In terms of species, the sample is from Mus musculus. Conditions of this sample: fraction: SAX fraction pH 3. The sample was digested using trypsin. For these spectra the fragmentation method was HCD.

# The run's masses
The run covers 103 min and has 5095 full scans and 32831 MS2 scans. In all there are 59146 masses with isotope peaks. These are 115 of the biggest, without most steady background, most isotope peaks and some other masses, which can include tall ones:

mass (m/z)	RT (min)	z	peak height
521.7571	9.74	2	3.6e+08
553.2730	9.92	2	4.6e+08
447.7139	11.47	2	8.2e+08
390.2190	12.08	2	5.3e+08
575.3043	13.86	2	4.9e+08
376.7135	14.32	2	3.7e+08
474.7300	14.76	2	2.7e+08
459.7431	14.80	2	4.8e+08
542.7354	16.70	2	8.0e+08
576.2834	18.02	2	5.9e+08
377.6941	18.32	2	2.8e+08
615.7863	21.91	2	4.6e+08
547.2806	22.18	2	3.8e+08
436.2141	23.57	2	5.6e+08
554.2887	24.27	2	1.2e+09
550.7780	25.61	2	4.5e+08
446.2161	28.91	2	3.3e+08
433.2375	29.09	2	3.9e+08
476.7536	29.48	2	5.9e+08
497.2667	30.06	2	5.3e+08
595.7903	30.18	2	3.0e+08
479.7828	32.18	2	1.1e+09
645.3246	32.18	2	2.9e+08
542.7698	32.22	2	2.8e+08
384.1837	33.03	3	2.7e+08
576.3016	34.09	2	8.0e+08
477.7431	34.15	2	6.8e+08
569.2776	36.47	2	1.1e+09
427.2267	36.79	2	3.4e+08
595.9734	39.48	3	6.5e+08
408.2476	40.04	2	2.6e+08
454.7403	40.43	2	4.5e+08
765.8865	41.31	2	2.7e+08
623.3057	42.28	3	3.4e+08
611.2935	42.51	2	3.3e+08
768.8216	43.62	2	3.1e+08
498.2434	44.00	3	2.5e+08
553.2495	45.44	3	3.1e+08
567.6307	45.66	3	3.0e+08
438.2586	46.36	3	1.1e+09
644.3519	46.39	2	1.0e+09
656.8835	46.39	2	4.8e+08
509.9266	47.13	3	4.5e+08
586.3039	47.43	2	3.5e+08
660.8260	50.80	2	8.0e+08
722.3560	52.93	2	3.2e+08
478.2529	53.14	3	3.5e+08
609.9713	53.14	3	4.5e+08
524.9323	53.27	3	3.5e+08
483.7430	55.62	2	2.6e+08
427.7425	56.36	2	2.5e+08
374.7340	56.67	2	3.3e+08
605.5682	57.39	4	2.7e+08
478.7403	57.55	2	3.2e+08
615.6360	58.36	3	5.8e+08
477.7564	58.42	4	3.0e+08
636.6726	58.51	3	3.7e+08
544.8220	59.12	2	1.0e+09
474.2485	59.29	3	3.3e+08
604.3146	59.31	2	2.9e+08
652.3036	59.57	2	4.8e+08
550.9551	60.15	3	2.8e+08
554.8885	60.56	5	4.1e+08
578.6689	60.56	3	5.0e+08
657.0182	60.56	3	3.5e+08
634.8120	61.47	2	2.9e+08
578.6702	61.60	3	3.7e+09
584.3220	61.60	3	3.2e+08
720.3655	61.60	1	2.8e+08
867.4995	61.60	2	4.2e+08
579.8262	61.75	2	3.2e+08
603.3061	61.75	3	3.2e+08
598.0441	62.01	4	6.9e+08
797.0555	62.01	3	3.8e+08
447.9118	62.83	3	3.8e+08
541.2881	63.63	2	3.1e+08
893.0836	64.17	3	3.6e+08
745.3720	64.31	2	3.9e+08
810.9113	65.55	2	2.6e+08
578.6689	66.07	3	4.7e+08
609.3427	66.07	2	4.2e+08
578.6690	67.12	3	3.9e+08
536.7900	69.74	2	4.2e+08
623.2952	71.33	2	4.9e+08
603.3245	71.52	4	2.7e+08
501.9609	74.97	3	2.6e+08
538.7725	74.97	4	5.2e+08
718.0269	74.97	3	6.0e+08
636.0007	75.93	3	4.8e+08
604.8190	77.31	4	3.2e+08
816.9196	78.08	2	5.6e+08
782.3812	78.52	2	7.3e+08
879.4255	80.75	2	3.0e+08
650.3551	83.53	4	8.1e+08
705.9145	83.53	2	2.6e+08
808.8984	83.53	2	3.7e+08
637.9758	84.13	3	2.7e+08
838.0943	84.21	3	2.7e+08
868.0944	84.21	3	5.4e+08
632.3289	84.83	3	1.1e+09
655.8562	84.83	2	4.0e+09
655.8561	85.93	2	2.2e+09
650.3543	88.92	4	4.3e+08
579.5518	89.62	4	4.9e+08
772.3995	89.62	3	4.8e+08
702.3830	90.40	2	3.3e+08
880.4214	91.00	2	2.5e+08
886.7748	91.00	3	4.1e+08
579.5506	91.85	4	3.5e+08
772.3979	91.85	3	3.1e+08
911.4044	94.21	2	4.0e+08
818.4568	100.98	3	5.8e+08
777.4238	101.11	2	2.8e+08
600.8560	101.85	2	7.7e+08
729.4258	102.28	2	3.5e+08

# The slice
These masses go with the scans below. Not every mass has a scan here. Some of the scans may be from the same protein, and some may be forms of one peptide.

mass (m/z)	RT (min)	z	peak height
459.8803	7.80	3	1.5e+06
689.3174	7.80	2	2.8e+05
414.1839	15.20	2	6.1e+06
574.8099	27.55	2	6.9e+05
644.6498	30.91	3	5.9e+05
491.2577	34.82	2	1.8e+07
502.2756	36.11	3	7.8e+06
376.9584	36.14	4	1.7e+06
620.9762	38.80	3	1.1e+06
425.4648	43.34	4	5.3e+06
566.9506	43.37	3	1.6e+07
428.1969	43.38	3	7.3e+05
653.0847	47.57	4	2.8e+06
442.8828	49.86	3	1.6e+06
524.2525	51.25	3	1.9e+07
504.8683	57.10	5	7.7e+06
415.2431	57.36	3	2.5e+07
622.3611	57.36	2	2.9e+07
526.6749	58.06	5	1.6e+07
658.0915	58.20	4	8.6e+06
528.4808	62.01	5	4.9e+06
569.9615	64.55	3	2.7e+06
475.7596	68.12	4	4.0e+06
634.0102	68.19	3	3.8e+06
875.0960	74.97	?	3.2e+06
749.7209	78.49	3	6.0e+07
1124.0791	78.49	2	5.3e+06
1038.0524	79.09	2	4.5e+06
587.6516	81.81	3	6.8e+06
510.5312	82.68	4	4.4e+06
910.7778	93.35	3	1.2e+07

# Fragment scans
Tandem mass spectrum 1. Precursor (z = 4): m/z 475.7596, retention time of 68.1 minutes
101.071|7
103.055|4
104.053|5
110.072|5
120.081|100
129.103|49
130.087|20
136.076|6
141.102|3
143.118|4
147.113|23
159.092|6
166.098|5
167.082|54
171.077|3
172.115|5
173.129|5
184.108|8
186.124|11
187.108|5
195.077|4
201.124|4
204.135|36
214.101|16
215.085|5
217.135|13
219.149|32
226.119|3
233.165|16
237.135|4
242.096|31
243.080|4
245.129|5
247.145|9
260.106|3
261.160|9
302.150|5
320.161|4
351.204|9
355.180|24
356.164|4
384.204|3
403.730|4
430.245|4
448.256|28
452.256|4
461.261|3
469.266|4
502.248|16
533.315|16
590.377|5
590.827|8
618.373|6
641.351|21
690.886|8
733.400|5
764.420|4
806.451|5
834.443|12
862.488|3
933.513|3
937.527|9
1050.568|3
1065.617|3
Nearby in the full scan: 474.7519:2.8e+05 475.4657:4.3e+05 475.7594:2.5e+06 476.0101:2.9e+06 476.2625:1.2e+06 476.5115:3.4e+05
Possible peptides:
* QMIFVTDKGRYLPFGK (near certain, 99%)
From: Zymogen granule membrane protein 16 (Zg16, Q8K0C5)
Labelled peaks: 101.071: a1 | 104.053: imm(M) | 120.081: imm(F) | 129.103: y1-H2O | 130.087: y1-NH3 | 136.076: imm(Y) | 147.113: y1 | 173.129: int. VT-CO | 186.124: y2-H2O | 187.108: y2-NH3 | 201.124: int. VT | 204.135: y2 | 217.135: int. PF-CO | 219.149: int. FV-CO | 233.165: int. IF-CO | 242.096: b2-H2O | 243.080: b2-NH3 | 245.129: int. PF | 247.145: int. FV | 260.106: b2 | 261.160: int. IF | 302.150: int. PFG | 351.204: y3 | 355.180: b3-H2O | 356.164: b3-NH3 | 430.245: y4-H2O | 448.256: y4 | 469.266: y8^2 | 502.248: b4-H2O | 533.315: y9^2 | 590.827: y10^2 | 641.351: y11^2 | 690.886: y12^2 | 764.420: y13^2 | 937.527: y8 | 1065.617: y9

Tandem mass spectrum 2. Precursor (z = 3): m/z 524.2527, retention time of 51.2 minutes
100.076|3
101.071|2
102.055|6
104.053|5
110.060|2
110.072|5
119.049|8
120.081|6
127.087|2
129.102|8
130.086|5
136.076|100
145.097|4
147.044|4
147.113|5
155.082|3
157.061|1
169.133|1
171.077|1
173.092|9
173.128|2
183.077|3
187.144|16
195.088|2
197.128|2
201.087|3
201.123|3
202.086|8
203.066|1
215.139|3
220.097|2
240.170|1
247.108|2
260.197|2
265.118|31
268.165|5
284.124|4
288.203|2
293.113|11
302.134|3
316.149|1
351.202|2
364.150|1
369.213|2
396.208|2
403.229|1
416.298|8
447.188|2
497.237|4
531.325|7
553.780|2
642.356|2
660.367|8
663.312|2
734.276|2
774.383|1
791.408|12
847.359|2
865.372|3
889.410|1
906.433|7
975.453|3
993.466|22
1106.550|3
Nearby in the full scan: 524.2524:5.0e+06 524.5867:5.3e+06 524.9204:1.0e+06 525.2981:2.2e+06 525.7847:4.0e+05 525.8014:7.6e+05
Possible peptides:
* YEATISDMEDRLK (near certain, 99%)
From: Myosin-14 (Myh14, Q6URW6)
Labelled peaks: 102.055: imm(E) | 104.053: imm(M) | 129.102: y1-H2O | 130.086: y1-NH3 | 136.076: imm(Y) | 145.097: int. AT-CO | 147.113: y1 | 155.082: int. AT-H2O | 173.092: int. AT | 173.128: int. IS-CO | 183.077: int. EA-H2O | 187.144: int. TI-CO | 197.128: int. TI-H2O | 201.087: int. EA | 201.123: int. IS | 203.066: int. SD | 215.139: int. TI | 260.197: y2 | 265.118: a2 | 284.124: int. EAT-H2O | 293.113: b2 | 302.134: int. EAT | 316.149: int. ISD | 364.150: b3 | 396.208: y6^2 | 416.298: y3 | 447.188: b4-H2O | 497.237: y8^2 | 531.325: y4 | 553.780: y9^2 | 642.356: y5-H2O | 660.367: y5 | 774.383: y6-NH3 | 791.408: y6 | 889.410: y7-NH3 | 906.433: y7 | 975.453: y8-H2O | 993.466: y8 | 1106.550: y9

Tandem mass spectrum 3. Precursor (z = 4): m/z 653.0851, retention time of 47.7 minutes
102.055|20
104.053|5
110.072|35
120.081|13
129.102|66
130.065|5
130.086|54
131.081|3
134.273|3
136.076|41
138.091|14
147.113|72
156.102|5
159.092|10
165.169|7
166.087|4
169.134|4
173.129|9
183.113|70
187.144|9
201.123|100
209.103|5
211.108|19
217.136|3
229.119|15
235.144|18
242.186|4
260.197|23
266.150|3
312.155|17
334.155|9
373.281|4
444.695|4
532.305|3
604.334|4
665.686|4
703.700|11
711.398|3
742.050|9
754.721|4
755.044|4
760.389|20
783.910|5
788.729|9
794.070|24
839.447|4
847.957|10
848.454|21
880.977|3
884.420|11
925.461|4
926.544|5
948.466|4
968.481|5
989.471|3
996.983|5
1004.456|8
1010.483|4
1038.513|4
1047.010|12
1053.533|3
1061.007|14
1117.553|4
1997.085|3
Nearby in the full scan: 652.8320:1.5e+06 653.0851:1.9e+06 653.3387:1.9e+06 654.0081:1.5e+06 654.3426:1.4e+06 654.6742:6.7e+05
Possible peptides:
* EVTGNNSEREATLGSHYRAYLLK as its M+1 isotope (very likely, 90%)
From: FERM domain-containing protein 8 (Frmd8, Q3UFK8)
Labelled peaks: 102.055: a1 | 110.072: imm(H) | 129.102: y1-H2O | 130.086: y1-NH3 | 136.076: imm(Y) | 147.113: y1 | 187.144: y3^2 | 201.123: a2 | 211.108: b2-H2O | 229.119: b2 | 242.186: y2-H2O | 260.197: y2 | 312.155: b3-H2O | 373.281: y3 | 532.305: y8^2 | 604.334: y10^2 | 711.398: y12^2 | 760.389: y20^3 | 794.070: y21^3 | 880.977: y15-NH3^2 | 926.544: y7

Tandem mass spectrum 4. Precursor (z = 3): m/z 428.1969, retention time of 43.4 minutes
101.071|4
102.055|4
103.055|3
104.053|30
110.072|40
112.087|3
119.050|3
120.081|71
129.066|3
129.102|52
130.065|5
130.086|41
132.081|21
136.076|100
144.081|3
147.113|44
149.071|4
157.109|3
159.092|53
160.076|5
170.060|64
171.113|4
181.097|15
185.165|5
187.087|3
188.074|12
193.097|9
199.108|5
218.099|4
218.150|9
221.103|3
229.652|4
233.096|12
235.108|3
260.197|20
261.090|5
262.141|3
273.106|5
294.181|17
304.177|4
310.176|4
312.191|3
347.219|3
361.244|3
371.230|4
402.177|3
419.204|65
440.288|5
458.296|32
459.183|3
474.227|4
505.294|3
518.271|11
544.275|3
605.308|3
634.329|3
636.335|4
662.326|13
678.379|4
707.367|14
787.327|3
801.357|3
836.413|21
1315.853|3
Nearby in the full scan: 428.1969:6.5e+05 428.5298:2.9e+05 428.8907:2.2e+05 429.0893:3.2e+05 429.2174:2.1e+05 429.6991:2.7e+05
Possible peptides:
* WMEEAMRMAK (near certain, 99%)
From: tRNA-specific adenosine deaminase 2 (Adat2, Q6P6J0)
Labelled peaks: 102.055: imm(E) | 104.053: imm(M) | 112.087: imm(R-NH3) | 129.102: y1-H2O | 130.086: y1-NH3 | 147.113: y1 | 159.092: imm(W) | 218.150: y2 | 459.183: b7-NH3^2 | 474.227: y8-H2O^2 | 505.294: y4 | 636.335: y5 | 707.367: y6 | 836.413: y7

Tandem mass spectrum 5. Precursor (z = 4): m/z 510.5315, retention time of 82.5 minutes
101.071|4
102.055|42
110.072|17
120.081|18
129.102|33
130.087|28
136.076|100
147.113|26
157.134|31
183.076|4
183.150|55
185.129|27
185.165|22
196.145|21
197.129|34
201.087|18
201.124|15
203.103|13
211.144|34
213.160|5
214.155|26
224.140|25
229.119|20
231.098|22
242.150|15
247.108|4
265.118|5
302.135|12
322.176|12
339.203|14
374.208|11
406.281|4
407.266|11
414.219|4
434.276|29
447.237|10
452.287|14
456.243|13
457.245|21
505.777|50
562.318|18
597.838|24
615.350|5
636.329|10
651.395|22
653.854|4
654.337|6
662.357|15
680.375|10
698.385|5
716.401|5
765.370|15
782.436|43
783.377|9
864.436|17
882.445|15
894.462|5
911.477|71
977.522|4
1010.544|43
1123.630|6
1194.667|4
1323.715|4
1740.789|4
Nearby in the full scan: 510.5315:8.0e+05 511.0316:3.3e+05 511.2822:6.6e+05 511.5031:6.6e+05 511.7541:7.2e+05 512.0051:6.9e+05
Possible peptides:
* QLPIYTEAIVEMYRGKK (near certain, 99%)
From: Myosin-14 (Myh14, Q6URW6)
Labelled peaks: 101.071: a1 | 102.055: imm(E) | 129.102: y1-H2O | 130.087: y1-NH3 | 136.076: imm(Y) | 147.113: y1 | 157.134: int. AI-CO | 183.076: int. EA-H2O | 183.150: int. LP-CO | 185.129: int. AI | 185.165: int. IV-CO | 201.087: int. EA | 201.124: int. VE-CO | 203.103: int. TE-CO | 211.144: int. LP | 213.160: int. IV | 214.155: a2 | 224.140: b2-H2O | 229.119: int. VE | 231.098: int. TE | 242.150: b2 | 247.108: int. YT-H2O | 265.118: int. YT | 302.135: int. TEA | 322.176: b3-NH3 | 339.203: b3 | 374.208: int. PIY | 434.276: b4-H2O | 447.237: y7-H2O^2 | 452.287: b4 | 456.243: y7^2 | 505.777: y8^2 | 562.318: y9^2 | 597.838: y10^2 | 615.350: b5 | 651.395: y5 | 662.357: y11^2 | 680.375: prec^3 | 698.385: b6-H2O | 716.401: b6 | 782.436: y6 | 911.477: y7 | 1010.544: y8 | 1123.630: y9 | 1194.667: y10 | 1323.715: y11

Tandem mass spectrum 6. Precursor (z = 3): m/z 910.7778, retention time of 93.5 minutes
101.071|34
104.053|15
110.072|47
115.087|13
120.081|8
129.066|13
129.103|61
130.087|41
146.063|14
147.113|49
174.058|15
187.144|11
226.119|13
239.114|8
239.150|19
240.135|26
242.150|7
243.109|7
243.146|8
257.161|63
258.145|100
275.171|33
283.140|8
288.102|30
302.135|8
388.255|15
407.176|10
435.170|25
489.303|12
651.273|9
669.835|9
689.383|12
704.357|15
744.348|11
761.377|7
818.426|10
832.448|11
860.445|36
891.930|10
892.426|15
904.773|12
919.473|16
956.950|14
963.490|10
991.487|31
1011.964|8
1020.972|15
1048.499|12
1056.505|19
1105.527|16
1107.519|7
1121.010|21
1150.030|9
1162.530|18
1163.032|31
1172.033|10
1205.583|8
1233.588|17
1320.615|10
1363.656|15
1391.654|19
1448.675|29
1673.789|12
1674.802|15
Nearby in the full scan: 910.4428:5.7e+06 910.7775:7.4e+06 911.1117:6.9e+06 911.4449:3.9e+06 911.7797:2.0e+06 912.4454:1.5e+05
Possible peptides:
* [Carbamyl]-MNFLRGVMGGQSAGPQHTEAETIQK (long shot, 30%)
From: General vesicular transport factor p115 (Uso1, Q9Z1Z0), if the peptide is right
Labelled peaks: 101.071: imm(Q) | 104.053: imm(M) | 110.072: imm(H) | 120.081: imm(F) | 129.103: y1-H2O | 130.087: y1-NH3 | 147.113: y1 | 226.119: int. AGP | 243.109: int. GGQ | 257.161: y2-H2O | 258.145: y2-NH3 | 275.171: y2 | 283.140: int. GPQ | 302.135: int. TEA | 388.255: y3 | 489.303: y4 | 669.835: y12^2 | 689.383: y6 | 818.426: y7 | 904.773: prec-H2O^3 | 919.473: y8 | 956.950: b18^2 | 1163.032: b22-H2O^2 | 1172.033: b22^2

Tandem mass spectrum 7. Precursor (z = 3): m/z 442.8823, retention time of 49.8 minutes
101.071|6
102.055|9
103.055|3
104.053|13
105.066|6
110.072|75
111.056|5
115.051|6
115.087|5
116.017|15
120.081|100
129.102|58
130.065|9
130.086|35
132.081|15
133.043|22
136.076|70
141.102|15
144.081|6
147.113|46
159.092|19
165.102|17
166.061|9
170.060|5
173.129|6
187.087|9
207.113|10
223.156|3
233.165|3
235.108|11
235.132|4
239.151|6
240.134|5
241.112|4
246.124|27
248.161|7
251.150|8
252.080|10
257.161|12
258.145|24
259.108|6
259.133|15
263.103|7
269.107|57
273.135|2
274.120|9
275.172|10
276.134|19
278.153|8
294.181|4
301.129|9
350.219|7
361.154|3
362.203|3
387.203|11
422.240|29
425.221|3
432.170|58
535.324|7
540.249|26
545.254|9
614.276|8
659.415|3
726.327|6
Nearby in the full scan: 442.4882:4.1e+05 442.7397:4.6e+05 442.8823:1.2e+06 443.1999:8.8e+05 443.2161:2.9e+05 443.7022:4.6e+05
Possible peptides:
* MHYISC[Carbamidomethyl]IFQK (near certain, 99%)
From: Ankyrin repeat and MYND domain-containing protein 2 (Ankmy2, Q3TPE9)
Labelled peaks: 101.071: imm(Q) | 104.053: imm(M) | 110.072: imm(H) | 120.081: imm(F) | 129.102: y1-H2O | 130.086: y1-NH3 | 133.043: imm(C(cam)) | 136.076: imm(Y) | 147.113: y1 | 241.112: a2 | 257.161: y2-H2O | 258.145: y2-NH3 | 269.107: b2 | 273.135: int. HY-CO | 274.120: int. C[Carbamidomethyl]I | 275.172: y2 | 276.134: int. FQ | 301.129: int. HY | 361.154: int. ISC[Carbamidomethyl] | 422.240: y3 | 432.170: b3 | 535.324: y4 | 545.254: b4 | 614.276: b5-H2O

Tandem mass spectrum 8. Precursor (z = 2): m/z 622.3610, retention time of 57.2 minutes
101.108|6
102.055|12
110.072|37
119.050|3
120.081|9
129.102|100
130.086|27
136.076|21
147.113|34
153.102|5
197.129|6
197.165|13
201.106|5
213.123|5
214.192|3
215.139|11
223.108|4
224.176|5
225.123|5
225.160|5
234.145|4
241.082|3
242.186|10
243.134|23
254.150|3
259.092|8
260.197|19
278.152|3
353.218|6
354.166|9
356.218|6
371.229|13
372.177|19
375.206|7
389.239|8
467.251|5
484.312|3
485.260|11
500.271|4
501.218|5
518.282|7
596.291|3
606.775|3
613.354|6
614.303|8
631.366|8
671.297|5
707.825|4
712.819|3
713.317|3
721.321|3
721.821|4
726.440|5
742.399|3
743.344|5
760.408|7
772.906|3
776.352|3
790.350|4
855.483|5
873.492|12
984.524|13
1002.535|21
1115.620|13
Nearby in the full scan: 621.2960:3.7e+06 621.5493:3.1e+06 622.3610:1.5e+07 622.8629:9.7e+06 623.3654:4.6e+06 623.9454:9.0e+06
Possible peptides:
* KLELELEELK (near certain, 99%)
From: Myosin-14 (Myh14, Q6URW6)
Labelled peaks: 101.108: a1 | 102.055: imm(E) | 129.102: y1-H2O | 130.086: y1-NH3 | 147.113: y1 | 214.192: a2 | 224.176: b2-H2O | 225.160: b2-NH3 | 242.186: b2 | 260.197: y2 | 353.218: b3-H2O | 354.166: int. ELE-H2O | 356.218: int. LEL | 371.229: b3 | 372.177: int. ELE | 389.239: y3 | 484.312: b4 | 485.260: int. LELE | 500.271: y4-H2O | 501.218: int. ELEE | 518.282: y4 | 613.354: b5 | 631.366: y5 | 726.440: b6 | 742.399: y6-H2O | 760.408: y6 | 855.483: b7 | 873.492: y7 | 984.524: b8 | 1002.535: y8 | 1115.620: y9

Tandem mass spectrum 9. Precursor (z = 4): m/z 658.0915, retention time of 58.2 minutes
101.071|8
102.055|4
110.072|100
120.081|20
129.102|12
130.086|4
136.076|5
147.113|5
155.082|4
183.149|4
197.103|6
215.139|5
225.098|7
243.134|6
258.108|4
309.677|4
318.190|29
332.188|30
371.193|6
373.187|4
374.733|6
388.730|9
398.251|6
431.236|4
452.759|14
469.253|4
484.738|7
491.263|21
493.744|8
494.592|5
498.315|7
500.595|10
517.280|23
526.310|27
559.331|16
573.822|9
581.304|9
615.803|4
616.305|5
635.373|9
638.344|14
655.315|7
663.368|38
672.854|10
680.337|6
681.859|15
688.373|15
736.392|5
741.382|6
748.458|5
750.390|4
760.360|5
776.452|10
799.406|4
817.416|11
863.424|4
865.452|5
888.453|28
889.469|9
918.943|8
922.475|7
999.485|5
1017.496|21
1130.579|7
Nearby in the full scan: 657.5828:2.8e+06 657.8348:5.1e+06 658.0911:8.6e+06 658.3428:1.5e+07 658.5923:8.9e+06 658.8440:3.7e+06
Possible peptides:
* RLQQHIQELESHLEAEEGARQK (near certain, 99%)
From: Myosin-14 (Myh14, Q6URW6)
Labelled peaks: 101.071: imm(Q) | 102.055: imm(E) | 110.072: imm(H) | 129.102: y1-H2O | 130.086: y1-NH3 | 147.113: y1 | 197.103: int. SH-CO | 215.139: int. EL-CO | 225.098: int. SH | 243.134: int. EL | 258.108: int. QE | 332.188: b5^2 | 371.193: int. IQE | 388.730: b6^2 | 398.251: b3 | 452.759: b7^2 | 498.315: a4 | 500.595: b12^3 | 517.280: b8^2 | 526.310: b4 | 559.331: y5 | 573.822: b9^2 | 581.304: b14^3 | 635.373: a5 | 638.344: b10^2 | 663.368: b5 | 672.854: b11-H2O^2 | 681.859: b11^2 | 688.373: y6 | 741.382: b12-H2O^2 | 748.458: a6 | 750.390: b12^2 | 776.452: b6 | 799.406: y7-H2O | 817.416: y7 | 863.424: y15^2 | 888.453: y8 | 918.943: y16-NH3^2 | 999.485: y9-H2O | 1017.496: y9 | 1130.579: y10
Likely interfering peptide: YRGQHVTGSPFQFTVGPLGEGGAHK [z=4] - 469.253: y5 | 655.315: y7 | 865.452: y9 | 922.475: y10

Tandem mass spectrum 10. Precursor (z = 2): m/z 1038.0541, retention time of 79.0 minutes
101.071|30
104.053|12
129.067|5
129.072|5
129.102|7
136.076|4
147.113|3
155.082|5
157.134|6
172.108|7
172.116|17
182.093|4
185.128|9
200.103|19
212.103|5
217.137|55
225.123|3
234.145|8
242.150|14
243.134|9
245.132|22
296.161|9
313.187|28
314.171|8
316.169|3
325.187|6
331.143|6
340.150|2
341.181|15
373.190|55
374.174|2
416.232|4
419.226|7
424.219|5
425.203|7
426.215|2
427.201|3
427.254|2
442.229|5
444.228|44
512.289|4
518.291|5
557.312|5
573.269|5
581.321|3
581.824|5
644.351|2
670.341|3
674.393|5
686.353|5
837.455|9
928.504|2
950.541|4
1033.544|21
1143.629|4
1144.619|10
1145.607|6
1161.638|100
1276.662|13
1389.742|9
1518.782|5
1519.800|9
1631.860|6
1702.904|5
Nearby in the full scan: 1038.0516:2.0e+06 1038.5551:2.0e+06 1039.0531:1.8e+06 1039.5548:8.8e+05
Possible peptides:
* MIQALELDPNLYRVGQSK (near certain, 99%)
From: Myosin-14 (Myh14, Q6URW6)
Labelled peaks: 101.071: imm(Q) | 104.053: imm(M) | 129.102: y1-H2O | 136.076: imm(Y) | 147.113: y1 | 157.134: int. AL-CO | 172.108: int. QA-CO | 185.128: int. AL | 200.103: int. QA | 212.103: int. PN | 217.137: a2 | 225.123: int. LE-H2O | 234.145: y2 | 242.150: int. IQ | 243.134: int. LE | 245.132: b2 | 296.161: int. ALE-H2O | 313.187: int. IQA | 314.171: int. ALE | 325.187: int. PNL | 373.190: b3 | 416.232: a4 | 419.226: y4 | 426.215: b4-H2O | 427.201: b4-NH3 | 427.254: int. ALEL | 442.229: int. QALE | 444.228: b4 | 518.291: y5 | 557.312: b5 | 581.321: y10^2 | 644.351: int. PNLYR | 674.393: y6 | 686.353: b6 | 837.455: y7 | 950.541: y8 | 1143.629: y10-H2O | 1144.619: y10-NH3 | 1161.638: y10 | 1276.662: y11 | 1389.742: y12 | 1518.782: y13 | 1631.860: y14 | 1702.904: y15

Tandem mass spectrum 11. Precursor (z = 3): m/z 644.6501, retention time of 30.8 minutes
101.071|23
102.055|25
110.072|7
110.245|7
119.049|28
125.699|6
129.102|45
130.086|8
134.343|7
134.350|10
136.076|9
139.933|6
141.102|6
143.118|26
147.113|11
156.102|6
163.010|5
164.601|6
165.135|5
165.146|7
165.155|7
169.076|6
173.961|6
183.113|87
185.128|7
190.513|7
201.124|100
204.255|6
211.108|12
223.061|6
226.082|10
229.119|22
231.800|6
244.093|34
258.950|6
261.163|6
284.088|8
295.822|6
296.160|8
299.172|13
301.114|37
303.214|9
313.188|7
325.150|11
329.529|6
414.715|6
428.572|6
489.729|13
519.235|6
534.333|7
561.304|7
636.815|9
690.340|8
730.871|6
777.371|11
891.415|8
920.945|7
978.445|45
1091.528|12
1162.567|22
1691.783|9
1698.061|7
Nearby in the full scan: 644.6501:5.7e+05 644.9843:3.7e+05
Possible peptides:
* EVNEGIQALSNSEEERK (near certain, 99%)
From: Formin-binding protein 4 (Fnbp4, Q6ZQ03)
Labelled peaks: 101.071: imm(Q) | 102.055: a1 | 129.102: y1-H2O | 130.086: y1-NH3 | 147.113: y1 | 201.124: a2 | 211.108: b2-H2O | 229.119: b2 | 299.172: int. GIQ | 301.114: int. NEG | 303.214: y2 | 313.188: int. IQA | 325.150: b3-H2O | 489.729: y8^2 | 561.304: y4 | 636.815: y11-H2O^2 | 690.340: y5 | 730.871: y13^2 | 777.371: y6 | 891.415: y7 | 978.445: y8 | 1091.528: y9 | 1162.567: y10

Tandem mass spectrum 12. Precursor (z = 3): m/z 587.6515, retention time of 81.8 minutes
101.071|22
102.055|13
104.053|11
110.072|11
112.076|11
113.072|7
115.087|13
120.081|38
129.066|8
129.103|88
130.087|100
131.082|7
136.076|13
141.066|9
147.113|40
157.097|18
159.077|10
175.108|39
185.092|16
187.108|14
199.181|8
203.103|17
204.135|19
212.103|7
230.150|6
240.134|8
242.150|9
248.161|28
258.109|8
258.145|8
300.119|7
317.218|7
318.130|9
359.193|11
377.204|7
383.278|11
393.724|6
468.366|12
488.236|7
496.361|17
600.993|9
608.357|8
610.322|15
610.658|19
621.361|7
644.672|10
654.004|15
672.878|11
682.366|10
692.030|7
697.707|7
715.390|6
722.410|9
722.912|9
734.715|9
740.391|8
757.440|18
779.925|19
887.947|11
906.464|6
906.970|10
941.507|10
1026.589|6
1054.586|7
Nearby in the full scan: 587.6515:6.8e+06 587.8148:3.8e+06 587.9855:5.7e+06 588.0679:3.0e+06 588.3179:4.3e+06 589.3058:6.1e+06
Possible peptides:
* TTDVEGRLSALLQETK (very likely, 90%)
From: General vesicular transport factor p115 (Uso1, Q9Z1Z0)
Labelled peaks: 101.071: imm(Q) | 102.055: imm(E) | 129.103: y1-H2O | 130.087: y1-NH3 | 147.113: y1 | 175.108: a2 | 185.092: b2-H2O | 203.103: b2 | 230.150: y2-H2O | 248.161: y2 | 300.119: b3-H2O | 318.130: b3 | 359.193: y3-H2O | 377.204: y3 | 488.236: y4-NH3 | 608.357: y11^2 | 672.878: y12^2 | 722.410: y13^2 | 722.912: y13^2 13C | 779.925: y14^2

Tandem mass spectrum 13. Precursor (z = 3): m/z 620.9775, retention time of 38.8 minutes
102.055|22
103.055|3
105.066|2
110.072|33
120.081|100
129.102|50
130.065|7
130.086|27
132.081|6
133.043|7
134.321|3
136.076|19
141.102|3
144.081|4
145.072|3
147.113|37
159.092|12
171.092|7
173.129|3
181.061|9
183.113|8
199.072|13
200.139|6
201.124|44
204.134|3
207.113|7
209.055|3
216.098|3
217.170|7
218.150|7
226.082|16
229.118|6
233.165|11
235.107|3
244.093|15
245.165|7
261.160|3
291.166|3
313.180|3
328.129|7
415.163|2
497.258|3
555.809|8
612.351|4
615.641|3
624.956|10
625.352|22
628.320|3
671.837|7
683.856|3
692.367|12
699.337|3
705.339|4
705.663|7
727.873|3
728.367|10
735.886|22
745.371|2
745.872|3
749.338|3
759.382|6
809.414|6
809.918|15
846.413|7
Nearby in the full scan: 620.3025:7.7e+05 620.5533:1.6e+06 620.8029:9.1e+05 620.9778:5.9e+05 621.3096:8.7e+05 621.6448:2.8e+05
Possible peptides:
* ENFSC[Carbamidomethyl]LTRLDHNRAK (near certain, 99%)
From: Malate dehydrogenase, cytoplasmic (Mdh1, P14152)
Labelled peaks: 102.055: a1 | 110.072: imm(H) | 120.081: imm(F) | 129.102: y1-H2O | 130.086: y1-NH3 | 133.043: imm(C(cam)) | 147.113: y1 | 200.139: y2-H2O | 201.124: y2-NH3 | 207.113: int. FS-CO | 216.098: a2 | 218.150: y2 | 226.082: b2-H2O | 229.118: int. LD | 235.107: int. FS | 244.093: b2 | 313.180: y5^2 | 555.809: y9^2 | 612.351: y10^2 | 625.352: y5 | 683.856: y11-NH3^2 | 692.367: y11^2 | 735.886: y12^2 | 809.414: y13^2

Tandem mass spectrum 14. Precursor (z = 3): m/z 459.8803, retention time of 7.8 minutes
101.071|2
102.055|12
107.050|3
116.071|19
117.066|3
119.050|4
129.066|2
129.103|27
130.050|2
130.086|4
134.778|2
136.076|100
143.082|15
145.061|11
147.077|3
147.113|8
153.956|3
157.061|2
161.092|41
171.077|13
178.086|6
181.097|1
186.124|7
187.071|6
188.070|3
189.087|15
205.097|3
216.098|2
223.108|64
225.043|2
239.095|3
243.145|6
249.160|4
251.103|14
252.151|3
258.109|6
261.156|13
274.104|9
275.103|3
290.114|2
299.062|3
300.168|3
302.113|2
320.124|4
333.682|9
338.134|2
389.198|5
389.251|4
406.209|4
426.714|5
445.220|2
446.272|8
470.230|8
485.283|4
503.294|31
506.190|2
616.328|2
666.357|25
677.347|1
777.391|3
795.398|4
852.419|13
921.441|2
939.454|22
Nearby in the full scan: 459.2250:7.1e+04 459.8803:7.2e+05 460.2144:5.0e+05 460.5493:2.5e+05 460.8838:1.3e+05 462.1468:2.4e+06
Possible peptides:
* TSSYSGEYGGKGGK (near certain, 99%)
From: Zymogen granule membrane protein 16 (Zg16, Q8K0C5)
Labelled peaks: 102.055: imm(E) | 117.066: int. SG-CO | 129.103: y1-H2O | 130.086: y1-NH3 | 136.076: imm(Y) | 145.061: int. SG | 147.113: y1 | 161.092: a2 | 171.077: b2-H2O | 186.124: y2-H2O | 187.071: int. GE | 189.087: b2 | 223.108: int. SY-CO | 243.145: y3-H2O | 251.103: int. SY | 252.151: y6^2 | 258.109: b3-H2O | 261.156: y3 | 274.104: int. SGE | 300.168: int. GGKG | 320.124: int. SSY-H2O | 333.682: y7^2 | 338.134: int. SSY | 389.198: y8-H2O^2 | 389.251: y4 | 406.209: int. YGGK | 426.714: y9^2 | 446.272: y5 | 470.230: y10^2 | 503.294: y6 | 666.357: y7 | 777.391: y8-H2O | 795.398: y8 | 852.419: y9 | 921.441: y10-H2O | 939.454: y10

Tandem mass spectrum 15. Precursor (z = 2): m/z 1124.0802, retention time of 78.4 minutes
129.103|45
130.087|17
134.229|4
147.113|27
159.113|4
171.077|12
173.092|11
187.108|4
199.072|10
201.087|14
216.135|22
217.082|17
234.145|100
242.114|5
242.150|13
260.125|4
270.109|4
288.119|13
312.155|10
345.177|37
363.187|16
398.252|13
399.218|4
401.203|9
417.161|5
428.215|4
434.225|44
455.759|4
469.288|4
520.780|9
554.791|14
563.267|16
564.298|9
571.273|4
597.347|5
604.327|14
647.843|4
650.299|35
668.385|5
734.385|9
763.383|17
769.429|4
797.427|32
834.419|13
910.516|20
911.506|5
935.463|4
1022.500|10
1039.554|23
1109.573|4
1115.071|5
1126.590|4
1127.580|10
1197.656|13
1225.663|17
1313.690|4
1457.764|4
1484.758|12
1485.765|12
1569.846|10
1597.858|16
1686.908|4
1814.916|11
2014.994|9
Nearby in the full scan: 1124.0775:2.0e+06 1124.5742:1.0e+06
Possible peptides:
* LQRAQAELESVSTALSEAESK (near certain, 99%)
From: Myosin-14 (Myh14, Q6URW6)
Labelled peaks: 129.103: y1-H2O | 130.087: y1-NH3 | 147.113: y1 | 159.113: int. SV-CO | 173.092: int. TA | 187.108: int. SV | 199.072: int. ES-H2O | 201.087: int. AE | 216.135: y2-H2O | 217.082: int. ES | 234.145: y2 | 242.114: int. STA-H2O | 242.150: b2 | 260.125: int. STA | 270.109: int. SEA-H2O | 288.119: int. SEA | 345.177: y3-H2O | 363.187: y3 | 398.252: b3 | 401.203: int. ALSE | 417.161: int. SEAE | 434.225: y4 | 469.288: b4 | 554.791: b10-H2O^2 | 563.267: y5 | 597.347: b5 | 604.327: b11-H2O^2 | 647.843: b12-H2O^2 | 650.299: y6 | 668.385: b6 | 763.383: y7 | 769.429: a7 | 797.427: b7 | 834.419: y8 | 910.516: b8 | 935.463: y9 | 1022.500: y10 | 1039.554: b9 | 1115.071: prec-H2O^2 | 1126.590: b10 | 1197.656: a11 | 1225.663: b11 | 1484.758: b14 | 1485.765: b14 13C | 1597.858: b15

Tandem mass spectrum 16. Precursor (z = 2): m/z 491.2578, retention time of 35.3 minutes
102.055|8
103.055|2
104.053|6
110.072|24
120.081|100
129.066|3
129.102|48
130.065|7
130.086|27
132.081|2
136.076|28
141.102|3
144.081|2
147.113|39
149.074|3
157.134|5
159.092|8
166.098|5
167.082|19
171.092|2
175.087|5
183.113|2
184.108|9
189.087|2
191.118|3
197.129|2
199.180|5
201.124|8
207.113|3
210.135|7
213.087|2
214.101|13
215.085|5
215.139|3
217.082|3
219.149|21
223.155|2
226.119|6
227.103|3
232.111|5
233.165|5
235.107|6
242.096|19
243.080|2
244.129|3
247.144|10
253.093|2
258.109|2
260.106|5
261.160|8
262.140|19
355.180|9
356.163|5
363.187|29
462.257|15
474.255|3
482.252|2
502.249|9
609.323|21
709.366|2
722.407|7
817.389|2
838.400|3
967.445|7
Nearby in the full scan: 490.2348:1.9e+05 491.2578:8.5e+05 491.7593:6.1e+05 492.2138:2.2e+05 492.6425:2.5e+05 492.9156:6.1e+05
Possible peptides:
* QMIFVTDK (near certain, 99%)
From: Zymogen granule membrane protein 16 (Zg16, Q8K0C5)
Labelled peaks: 104.053: imm(M) | 120.081: imm(F) | 129.102: y1-H2O | 130.086: y1-NH3 | 147.113: y1 | 183.113: int. VT-H2O | 189.087: int. TD-CO | 201.124: int. VT | 217.082: int. TD | 219.149: int. FV-CO | 232.111: a2 | 233.165: int. IF-CO | 242.096: b2-H2O | 243.080: b2-NH3 | 244.129: y2-H2O | 247.144: int. FV | 260.106: b2 | 261.160: int. IF | 262.140: y2 | 355.180: b3-H2O | 356.163: b3-NH3 | 363.187: y3 | 462.257: y4 | 482.252: prec-H2O^2 | 502.249: b4-H2O | 609.323: y5 | 722.407: y6 | 817.389: b7-H2O

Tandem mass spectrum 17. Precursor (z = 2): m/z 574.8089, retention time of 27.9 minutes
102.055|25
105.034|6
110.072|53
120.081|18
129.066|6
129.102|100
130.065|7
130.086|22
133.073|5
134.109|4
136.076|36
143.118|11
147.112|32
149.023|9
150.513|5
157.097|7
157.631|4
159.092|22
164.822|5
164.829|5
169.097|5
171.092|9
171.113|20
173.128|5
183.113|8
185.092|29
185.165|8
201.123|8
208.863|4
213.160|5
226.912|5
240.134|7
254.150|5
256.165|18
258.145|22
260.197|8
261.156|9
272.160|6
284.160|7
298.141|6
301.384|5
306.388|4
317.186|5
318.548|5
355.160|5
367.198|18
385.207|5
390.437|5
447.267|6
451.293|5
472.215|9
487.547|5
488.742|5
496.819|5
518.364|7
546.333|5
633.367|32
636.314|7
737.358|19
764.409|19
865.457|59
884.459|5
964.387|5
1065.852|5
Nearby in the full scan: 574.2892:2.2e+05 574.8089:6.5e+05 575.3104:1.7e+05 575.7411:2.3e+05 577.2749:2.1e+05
Possible peptides:
* [Acetyl]-AAVTMSVSGRK (near certain, 99%)
From: Myosin-14 (Myh14, Q6URW6)
Labelled peaks: 129.102: y1-H2O | 130.086: y1-NH3 | 147.112: y1 | 157.097: a2 | 185.092: b2 | 254.150: int. AVT-H2O | 256.165: a3 | 272.160: int. AVT | 284.160: b3 | 317.186: y6^2 | 367.198: b4-H2O | 385.207: b4 | 447.267: y4 | 546.333: y5 | 633.367: y6 | 764.409: y7 | 865.457: y8

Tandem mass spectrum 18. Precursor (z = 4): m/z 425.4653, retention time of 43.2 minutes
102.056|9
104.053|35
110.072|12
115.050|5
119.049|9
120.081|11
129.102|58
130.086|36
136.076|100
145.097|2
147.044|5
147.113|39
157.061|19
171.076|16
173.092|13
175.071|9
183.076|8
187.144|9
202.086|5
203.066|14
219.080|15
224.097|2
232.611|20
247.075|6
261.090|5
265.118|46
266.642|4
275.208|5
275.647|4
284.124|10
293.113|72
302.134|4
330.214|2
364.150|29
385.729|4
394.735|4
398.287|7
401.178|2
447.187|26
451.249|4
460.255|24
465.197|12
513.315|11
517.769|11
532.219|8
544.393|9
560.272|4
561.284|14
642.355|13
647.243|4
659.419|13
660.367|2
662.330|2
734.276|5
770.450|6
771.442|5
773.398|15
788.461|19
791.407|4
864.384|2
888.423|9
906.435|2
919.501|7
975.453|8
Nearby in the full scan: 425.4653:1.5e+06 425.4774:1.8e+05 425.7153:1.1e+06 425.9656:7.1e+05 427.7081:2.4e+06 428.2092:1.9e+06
Against scan 2, the neutral mass is about 128.10 Da heavier. Shared peaks include scan 2's b2, b3 and y1. Moved by the same mass, divided by the ion's charge: that scan's y3 to 544.393 (y4 here), y4 to 659.419 (y5 here), y5 to 788.461 (y6 here), y6 to 919.501 (y7 here), y6^2 to 460.255 (y7^2 here).
Possible peptides:
* YEATISDMEDRLKK (near certain, 99%)
From: Myosin-14 (Myh14, Q6URW6)
Labelled peaks: 102.056: imm(E) | 104.053: imm(M) | 129.102: y1-H2O | 130.086: y1-NH3 | 136.076: imm(Y) | 145.097: int. AT-CO | 147.113: y1 | 173.092: int. AT | 175.071: int. SD-CO | 203.066: int. SD | 219.080: int. DM-CO | 247.075: int. DM | 261.090: int. ME | 265.118: a2 | 275.208: y2 | 284.124: int. EAT-H2O | 293.113: b2 | 302.134: int. EAT | 330.214: y5^2 | 364.150: b3 | 385.729: y6-H2O^2 | 394.735: y6^2 | 398.287: int. RLK | 401.178: int. EDR | 447.187: b4-H2O | 451.249: y7-H2O^2 | 460.255: y7^2 | 465.197: b4 | 513.315: int. DRLK | 517.769: y8^2 | 532.219: int. MEDR | 544.393: y4 | 560.272: b5-H2O | 561.284: y9^2 | 659.419: y5 | 770.450: y6-H2O | 771.442: y6-NH3 | 788.461: y6 | 919.501: y7

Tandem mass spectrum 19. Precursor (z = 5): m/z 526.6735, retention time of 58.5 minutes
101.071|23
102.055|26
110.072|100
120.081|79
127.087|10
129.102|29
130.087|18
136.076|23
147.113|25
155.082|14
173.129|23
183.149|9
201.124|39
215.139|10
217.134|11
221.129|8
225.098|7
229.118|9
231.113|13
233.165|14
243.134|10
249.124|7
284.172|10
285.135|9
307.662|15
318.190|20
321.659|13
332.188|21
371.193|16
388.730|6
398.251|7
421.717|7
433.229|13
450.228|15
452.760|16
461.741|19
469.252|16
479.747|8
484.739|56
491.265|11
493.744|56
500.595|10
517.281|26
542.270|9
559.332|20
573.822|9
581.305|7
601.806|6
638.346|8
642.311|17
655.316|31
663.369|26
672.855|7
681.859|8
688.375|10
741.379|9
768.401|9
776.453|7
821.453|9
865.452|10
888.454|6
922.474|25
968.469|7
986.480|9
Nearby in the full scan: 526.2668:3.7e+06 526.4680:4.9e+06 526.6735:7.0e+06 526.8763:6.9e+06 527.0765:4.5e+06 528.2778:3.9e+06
The same neutral mass as scan 9, in a different charge state and at about the same time. Recurring here: scan 9's b10^2, b11^2, b12^3, b14^3, y1, y5, y6 and y8.
Possible peptides:
* RLQQHIQELESHLEAEEGARQK (near certain, 99%)
From: Myosin-14 (Myh14, Q6URW6)
Labelled peaks: 101.071: imm(Q) | 102.055: imm(E) | 110.072: imm(H) | 127.087: b2-NH3^2 | 129.102: y1-H2O | 130.087: y1-NH3 | 147.113: y1 | 332.188: b5^2 | 371.193: int. IQE | 388.730: b6^2 | 398.251: b3 | 452.760: b7^2 | 500.595: b12^3 | 517.281: b8^2 | 559.332: y5 | 573.822: b9^2 | 581.305: b14^3 | 638.346: b10^2 | 663.369: b5 | 672.855: b11-H2O^2 | 681.859: b11^2 | 688.375: y6 | 741.379: b12-H2O^2 | 776.453: b6 | 888.454: y8

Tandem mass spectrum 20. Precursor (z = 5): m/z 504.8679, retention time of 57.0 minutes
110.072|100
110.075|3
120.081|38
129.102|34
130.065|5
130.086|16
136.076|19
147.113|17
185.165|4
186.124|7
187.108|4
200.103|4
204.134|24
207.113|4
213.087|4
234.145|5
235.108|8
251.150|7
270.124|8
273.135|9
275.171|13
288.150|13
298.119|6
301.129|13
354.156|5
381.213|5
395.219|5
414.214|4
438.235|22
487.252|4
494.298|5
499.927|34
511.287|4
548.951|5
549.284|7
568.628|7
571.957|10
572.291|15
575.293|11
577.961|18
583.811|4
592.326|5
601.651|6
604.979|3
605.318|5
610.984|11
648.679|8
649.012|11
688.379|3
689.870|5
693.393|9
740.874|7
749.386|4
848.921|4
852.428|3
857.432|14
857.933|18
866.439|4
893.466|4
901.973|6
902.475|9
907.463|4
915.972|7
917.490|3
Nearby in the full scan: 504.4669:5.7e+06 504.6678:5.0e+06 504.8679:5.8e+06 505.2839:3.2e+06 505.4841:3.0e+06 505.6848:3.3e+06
Possible peptides:
* FQRPRNLRDQADFSVLHYAGK as its M+2 isotope (near certain, 99%)
From: Myosin-14 (Myh14, Q6URW6)
Labelled peaks: 110.072: imm(H) | 120.081: imm(F) | 129.102: y1-H2O | 130.086: y1-NH3 | 136.076: imm(Y) | 147.113: y1 | 186.124: y2-H2O | 187.108: y2-NH3 | 200.103: int. QA | 204.134: y2 | 207.113: int. FS-CO | 235.108: int. FS | 251.150: int. LH | 273.135: int. HY-CO | 275.171: y3 | 288.150: y5^2 | 301.129: int. HY | 395.219: b9^3 | 414.214: int. LHY | 438.235: y4 | 499.927: b12^3 | 548.951: b13^3 | 549.284: b13^3 13C | 575.293: y5 | 577.961: b14^3 | 583.811: b9-NH3^2 | 592.326: b9^2 | 610.984: b15^3 | 648.679: b16^3 | 649.012: b16^3 13C | 688.379: y6 | 740.874: b12-NH3^2 | 749.386: b12^2 | 857.432: b14-H2O^2 | 857.933: b14-NH3^2 | 866.439: b14^2 | 907.463: b15-NH3^2 | 915.972: b15^2

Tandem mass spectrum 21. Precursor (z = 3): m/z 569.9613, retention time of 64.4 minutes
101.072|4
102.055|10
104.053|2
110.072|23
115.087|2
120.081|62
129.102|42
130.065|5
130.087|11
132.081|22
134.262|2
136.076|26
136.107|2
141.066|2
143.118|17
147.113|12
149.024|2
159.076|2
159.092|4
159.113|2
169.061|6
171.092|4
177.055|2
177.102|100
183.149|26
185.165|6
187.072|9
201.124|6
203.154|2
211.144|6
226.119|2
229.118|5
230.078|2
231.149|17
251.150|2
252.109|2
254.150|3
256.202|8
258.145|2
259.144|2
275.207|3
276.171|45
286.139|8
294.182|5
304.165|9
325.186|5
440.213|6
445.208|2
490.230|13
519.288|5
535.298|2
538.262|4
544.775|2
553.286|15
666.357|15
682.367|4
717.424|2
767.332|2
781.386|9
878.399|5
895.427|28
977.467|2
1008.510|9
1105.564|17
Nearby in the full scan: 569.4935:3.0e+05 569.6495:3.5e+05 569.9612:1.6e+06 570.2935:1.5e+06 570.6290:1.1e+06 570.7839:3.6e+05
Possible peptides:
* [Carbamidomethyl]-FVEGLPINDFSREK (likely, 70%)
From: Malate dehydrogenase, cytoplasmic (Mdh1, P14152), if the peptide is right
Labelled peaks: 102.055: imm(E) | 120.081: imm(F) | 129.102: y1-H2O | 130.087: y1-NH3 | 147.113: y1 | 159.076: int. EG-CO | 169.061: int. EG-H2O | 177.102: a1 | 183.149: int. LP-CO | 187.072: int. EG | 201.124: int. VE-CO | 211.144: int. LP | 229.118: int. VE | 230.078: int. ND | 258.145: y2-H2O | 276.171: a2 | 286.139: int. VEG | 304.165: b2 | 325.186: int. PIN | 440.213: int. PIND | 490.230: b4 | 519.288: y4 | 544.775: y9-NH3^2 | 553.286: y9^2 | 666.357: y5 | 781.386: y6 | 878.399: y7-NH3 | 895.427: y7 | 1008.510: y8 | 1105.564: y9

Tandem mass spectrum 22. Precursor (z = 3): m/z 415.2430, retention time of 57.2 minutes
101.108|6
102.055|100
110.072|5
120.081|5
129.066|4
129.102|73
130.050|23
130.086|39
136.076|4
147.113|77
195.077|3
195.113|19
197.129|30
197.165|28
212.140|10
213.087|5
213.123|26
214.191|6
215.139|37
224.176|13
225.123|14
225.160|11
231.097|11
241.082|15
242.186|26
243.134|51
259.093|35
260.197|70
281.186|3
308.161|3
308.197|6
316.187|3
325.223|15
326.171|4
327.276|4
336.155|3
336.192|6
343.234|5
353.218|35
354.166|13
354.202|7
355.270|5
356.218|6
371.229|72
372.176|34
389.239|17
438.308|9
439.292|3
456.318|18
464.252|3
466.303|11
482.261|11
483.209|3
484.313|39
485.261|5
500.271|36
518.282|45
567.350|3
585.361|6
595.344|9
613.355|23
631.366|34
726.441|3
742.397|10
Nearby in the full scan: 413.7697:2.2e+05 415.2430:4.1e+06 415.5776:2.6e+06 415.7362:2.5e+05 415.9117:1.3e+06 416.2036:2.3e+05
Same neutral mass as scan 8, at another charge and at about the same time. The peaks in common include that scan's b4, b5, b6, y1, y2, y3, y4 and y5.
Possible peptides:
* KLELELEELK (near certain, 99%)
From: Myosin-14 (Myh14, Q6URW6)
Labelled peaks: 101.108: a1 | 102.055: imm(E) | 129.102: y1-H2O | 130.086: y1-NH3 | 147.113: y1 | 214.191: a2 | 215.139: int. LE-CO | 224.176: b2-H2O | 225.123: int. LE-H2O | 225.160: b2-NH3 | 231.097: int. EE-CO | 241.082: int. EE-H2O | 242.186: b2 | 243.134: int. LE | 259.093: int. EE | 260.197: y2 | 316.187: y5^2 | 343.234: a3 | 353.218: b3-H2O | 354.166: int. ELE-H2O | 354.202: b3-NH3 | 356.218: int. LEL | 371.229: b3 | 372.176: int. ELE | 389.239: y3 | 456.318: a4 | 466.303: b4-H2O | 484.313: b4 | 485.261: int. LELE | 500.271: y4-H2O | 518.282: y4 | 585.361: a5 | 595.344: b5-H2O | 613.355: b5 | 631.366: y5 | 726.441: b6 | 742.397: y6-H2O

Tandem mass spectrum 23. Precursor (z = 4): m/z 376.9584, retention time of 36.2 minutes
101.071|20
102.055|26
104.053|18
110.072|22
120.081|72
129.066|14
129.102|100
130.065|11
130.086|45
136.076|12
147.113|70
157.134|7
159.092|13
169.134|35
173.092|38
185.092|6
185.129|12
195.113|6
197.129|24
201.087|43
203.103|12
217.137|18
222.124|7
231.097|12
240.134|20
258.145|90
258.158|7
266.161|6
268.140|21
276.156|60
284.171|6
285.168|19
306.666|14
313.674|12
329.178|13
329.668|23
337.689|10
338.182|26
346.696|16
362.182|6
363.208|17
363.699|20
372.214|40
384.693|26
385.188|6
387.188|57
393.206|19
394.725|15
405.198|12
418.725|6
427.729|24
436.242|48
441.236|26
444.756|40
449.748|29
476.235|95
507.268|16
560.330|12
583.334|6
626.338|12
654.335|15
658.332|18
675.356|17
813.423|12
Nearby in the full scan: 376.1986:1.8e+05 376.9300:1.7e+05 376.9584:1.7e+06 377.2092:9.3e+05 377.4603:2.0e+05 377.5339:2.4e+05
Possible peptides:
* QRKFDQLLAEEK (near certain, 99%)
From: Myosin-14 (Myh14, Q6URW6)
Labelled peaks: 101.071: a1 | 102.055: imm(E) | 120.081: imm(F) | 129.102: y1-H2O | 130.086: y1-NH3 | 147.113: y1 | 157.134: int. LA-CO | 173.092: int. AE-CO | 185.129: int. LA | 201.087: int. AE | 203.103: y3^2 | 258.145: y2-H2O | 268.140: b2-NH3 | 276.156: y2 | 285.168: b2 | 329.178: b5-H2O^2 | 329.668: b5-NH3^2 | 338.182: b5^2 | 387.188: y3-H2O | 393.206: b6-H2O^2 | 405.198: y3 | 449.748: b7-H2O^2 | 476.235: y4 | 560.330: b4 | 658.332: b5-NH3 | 675.356: b5

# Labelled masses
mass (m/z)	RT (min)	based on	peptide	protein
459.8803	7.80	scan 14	TSSYSGEYGGKGGK	Zg16
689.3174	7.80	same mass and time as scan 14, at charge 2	TSSYSGEYGGKGGK	Zg16
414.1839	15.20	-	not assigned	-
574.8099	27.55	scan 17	[Acetyl]-AAVTMSVSGRK	Myh14
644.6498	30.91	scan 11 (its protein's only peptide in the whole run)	EVNEGIQALSNSEEERK	Fnbp4 (rests on one peptide)
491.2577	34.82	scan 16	QMIFVTDK	Zg16
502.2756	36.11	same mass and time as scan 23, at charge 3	QRKFDQLLAEEK	Myh14
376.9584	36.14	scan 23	QRKFDQLLAEEK	Myh14
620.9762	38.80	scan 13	ENFSC[Carbamidomethyl]LTRLDHNRAK	Mdh1
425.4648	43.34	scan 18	YEATISDMEDRLKK	Myh14
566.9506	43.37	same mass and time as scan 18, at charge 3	YEATISDMEDRLKK	Myh14
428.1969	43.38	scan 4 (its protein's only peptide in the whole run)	WMEEAMRMAK	Adat2 (rests on one peptide)
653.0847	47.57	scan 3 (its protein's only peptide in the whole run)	EVTGNNSEREATLGSHYRAYLLK as its M+1 isotope	Frmd8 (rests on one peptide)
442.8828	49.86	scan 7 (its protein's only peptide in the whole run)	MHYISC[Carbamidomethyl]IFQK	Ankmy2 (rests on one peptide)
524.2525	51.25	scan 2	YEATISDMEDRLK	Myh14
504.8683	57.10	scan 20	FQRPRNLRDQADFSVLHYAGK as its M+2 isotope	Myh14
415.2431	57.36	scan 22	KLELELEELK	Myh14
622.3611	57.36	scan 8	KLELELEELK	Myh14
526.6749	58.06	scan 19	RLQQHIQELESHLEAEEGARQK	Myh14
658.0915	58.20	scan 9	RLQQHIQELESHLEAEEGARQK	Myh14
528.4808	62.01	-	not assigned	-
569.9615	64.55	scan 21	[Carbamidomethyl]-FVEGLPINDFSREK (uncertain)	Mdh1, if the peptide is right
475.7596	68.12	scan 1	QMIFVTDKGRYLPFGK	Zg16
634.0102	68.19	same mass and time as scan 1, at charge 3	QMIFVTDKGRYLPFGK	Zg16
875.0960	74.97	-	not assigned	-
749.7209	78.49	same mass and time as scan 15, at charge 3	LQRAQAELESVSTALSEAESK	Myh14
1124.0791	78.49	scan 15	LQRAQAELESVSTALSEAESK	Myh14
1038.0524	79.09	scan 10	MIQALELDPNLYRVGQSK	Myh14
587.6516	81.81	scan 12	TTDVEGRLSALLQETK	Uso1
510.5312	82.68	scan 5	QLPIYTEAIVEMYRGKK	Myh14
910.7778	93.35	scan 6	[Carbamyl]-MNFLRGVMGGQSAGPQHTEAETIQK (only a guess)	Uso1, if the peptide is right

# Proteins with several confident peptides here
- Scans 1, 14 and 16: 3 peptides of Zymogen granule membrane protein 16 (Zg16, Q8K0C5). These scans cover residues 23-36 and 107-122 of its 167 residues.
- Scans 2, 5, 8, 9, 10, 15, 17, 18, 19, 20, 22 and 23: 10 peptides of Myosin-14 (Myh14, Q6URW6). These scans cover residues 2-12, 146-162, 586-606, 771-788, 968-989, 1053-1066, 1303-1323, 1471-1482 and 1642-1651 of its 2000 residues.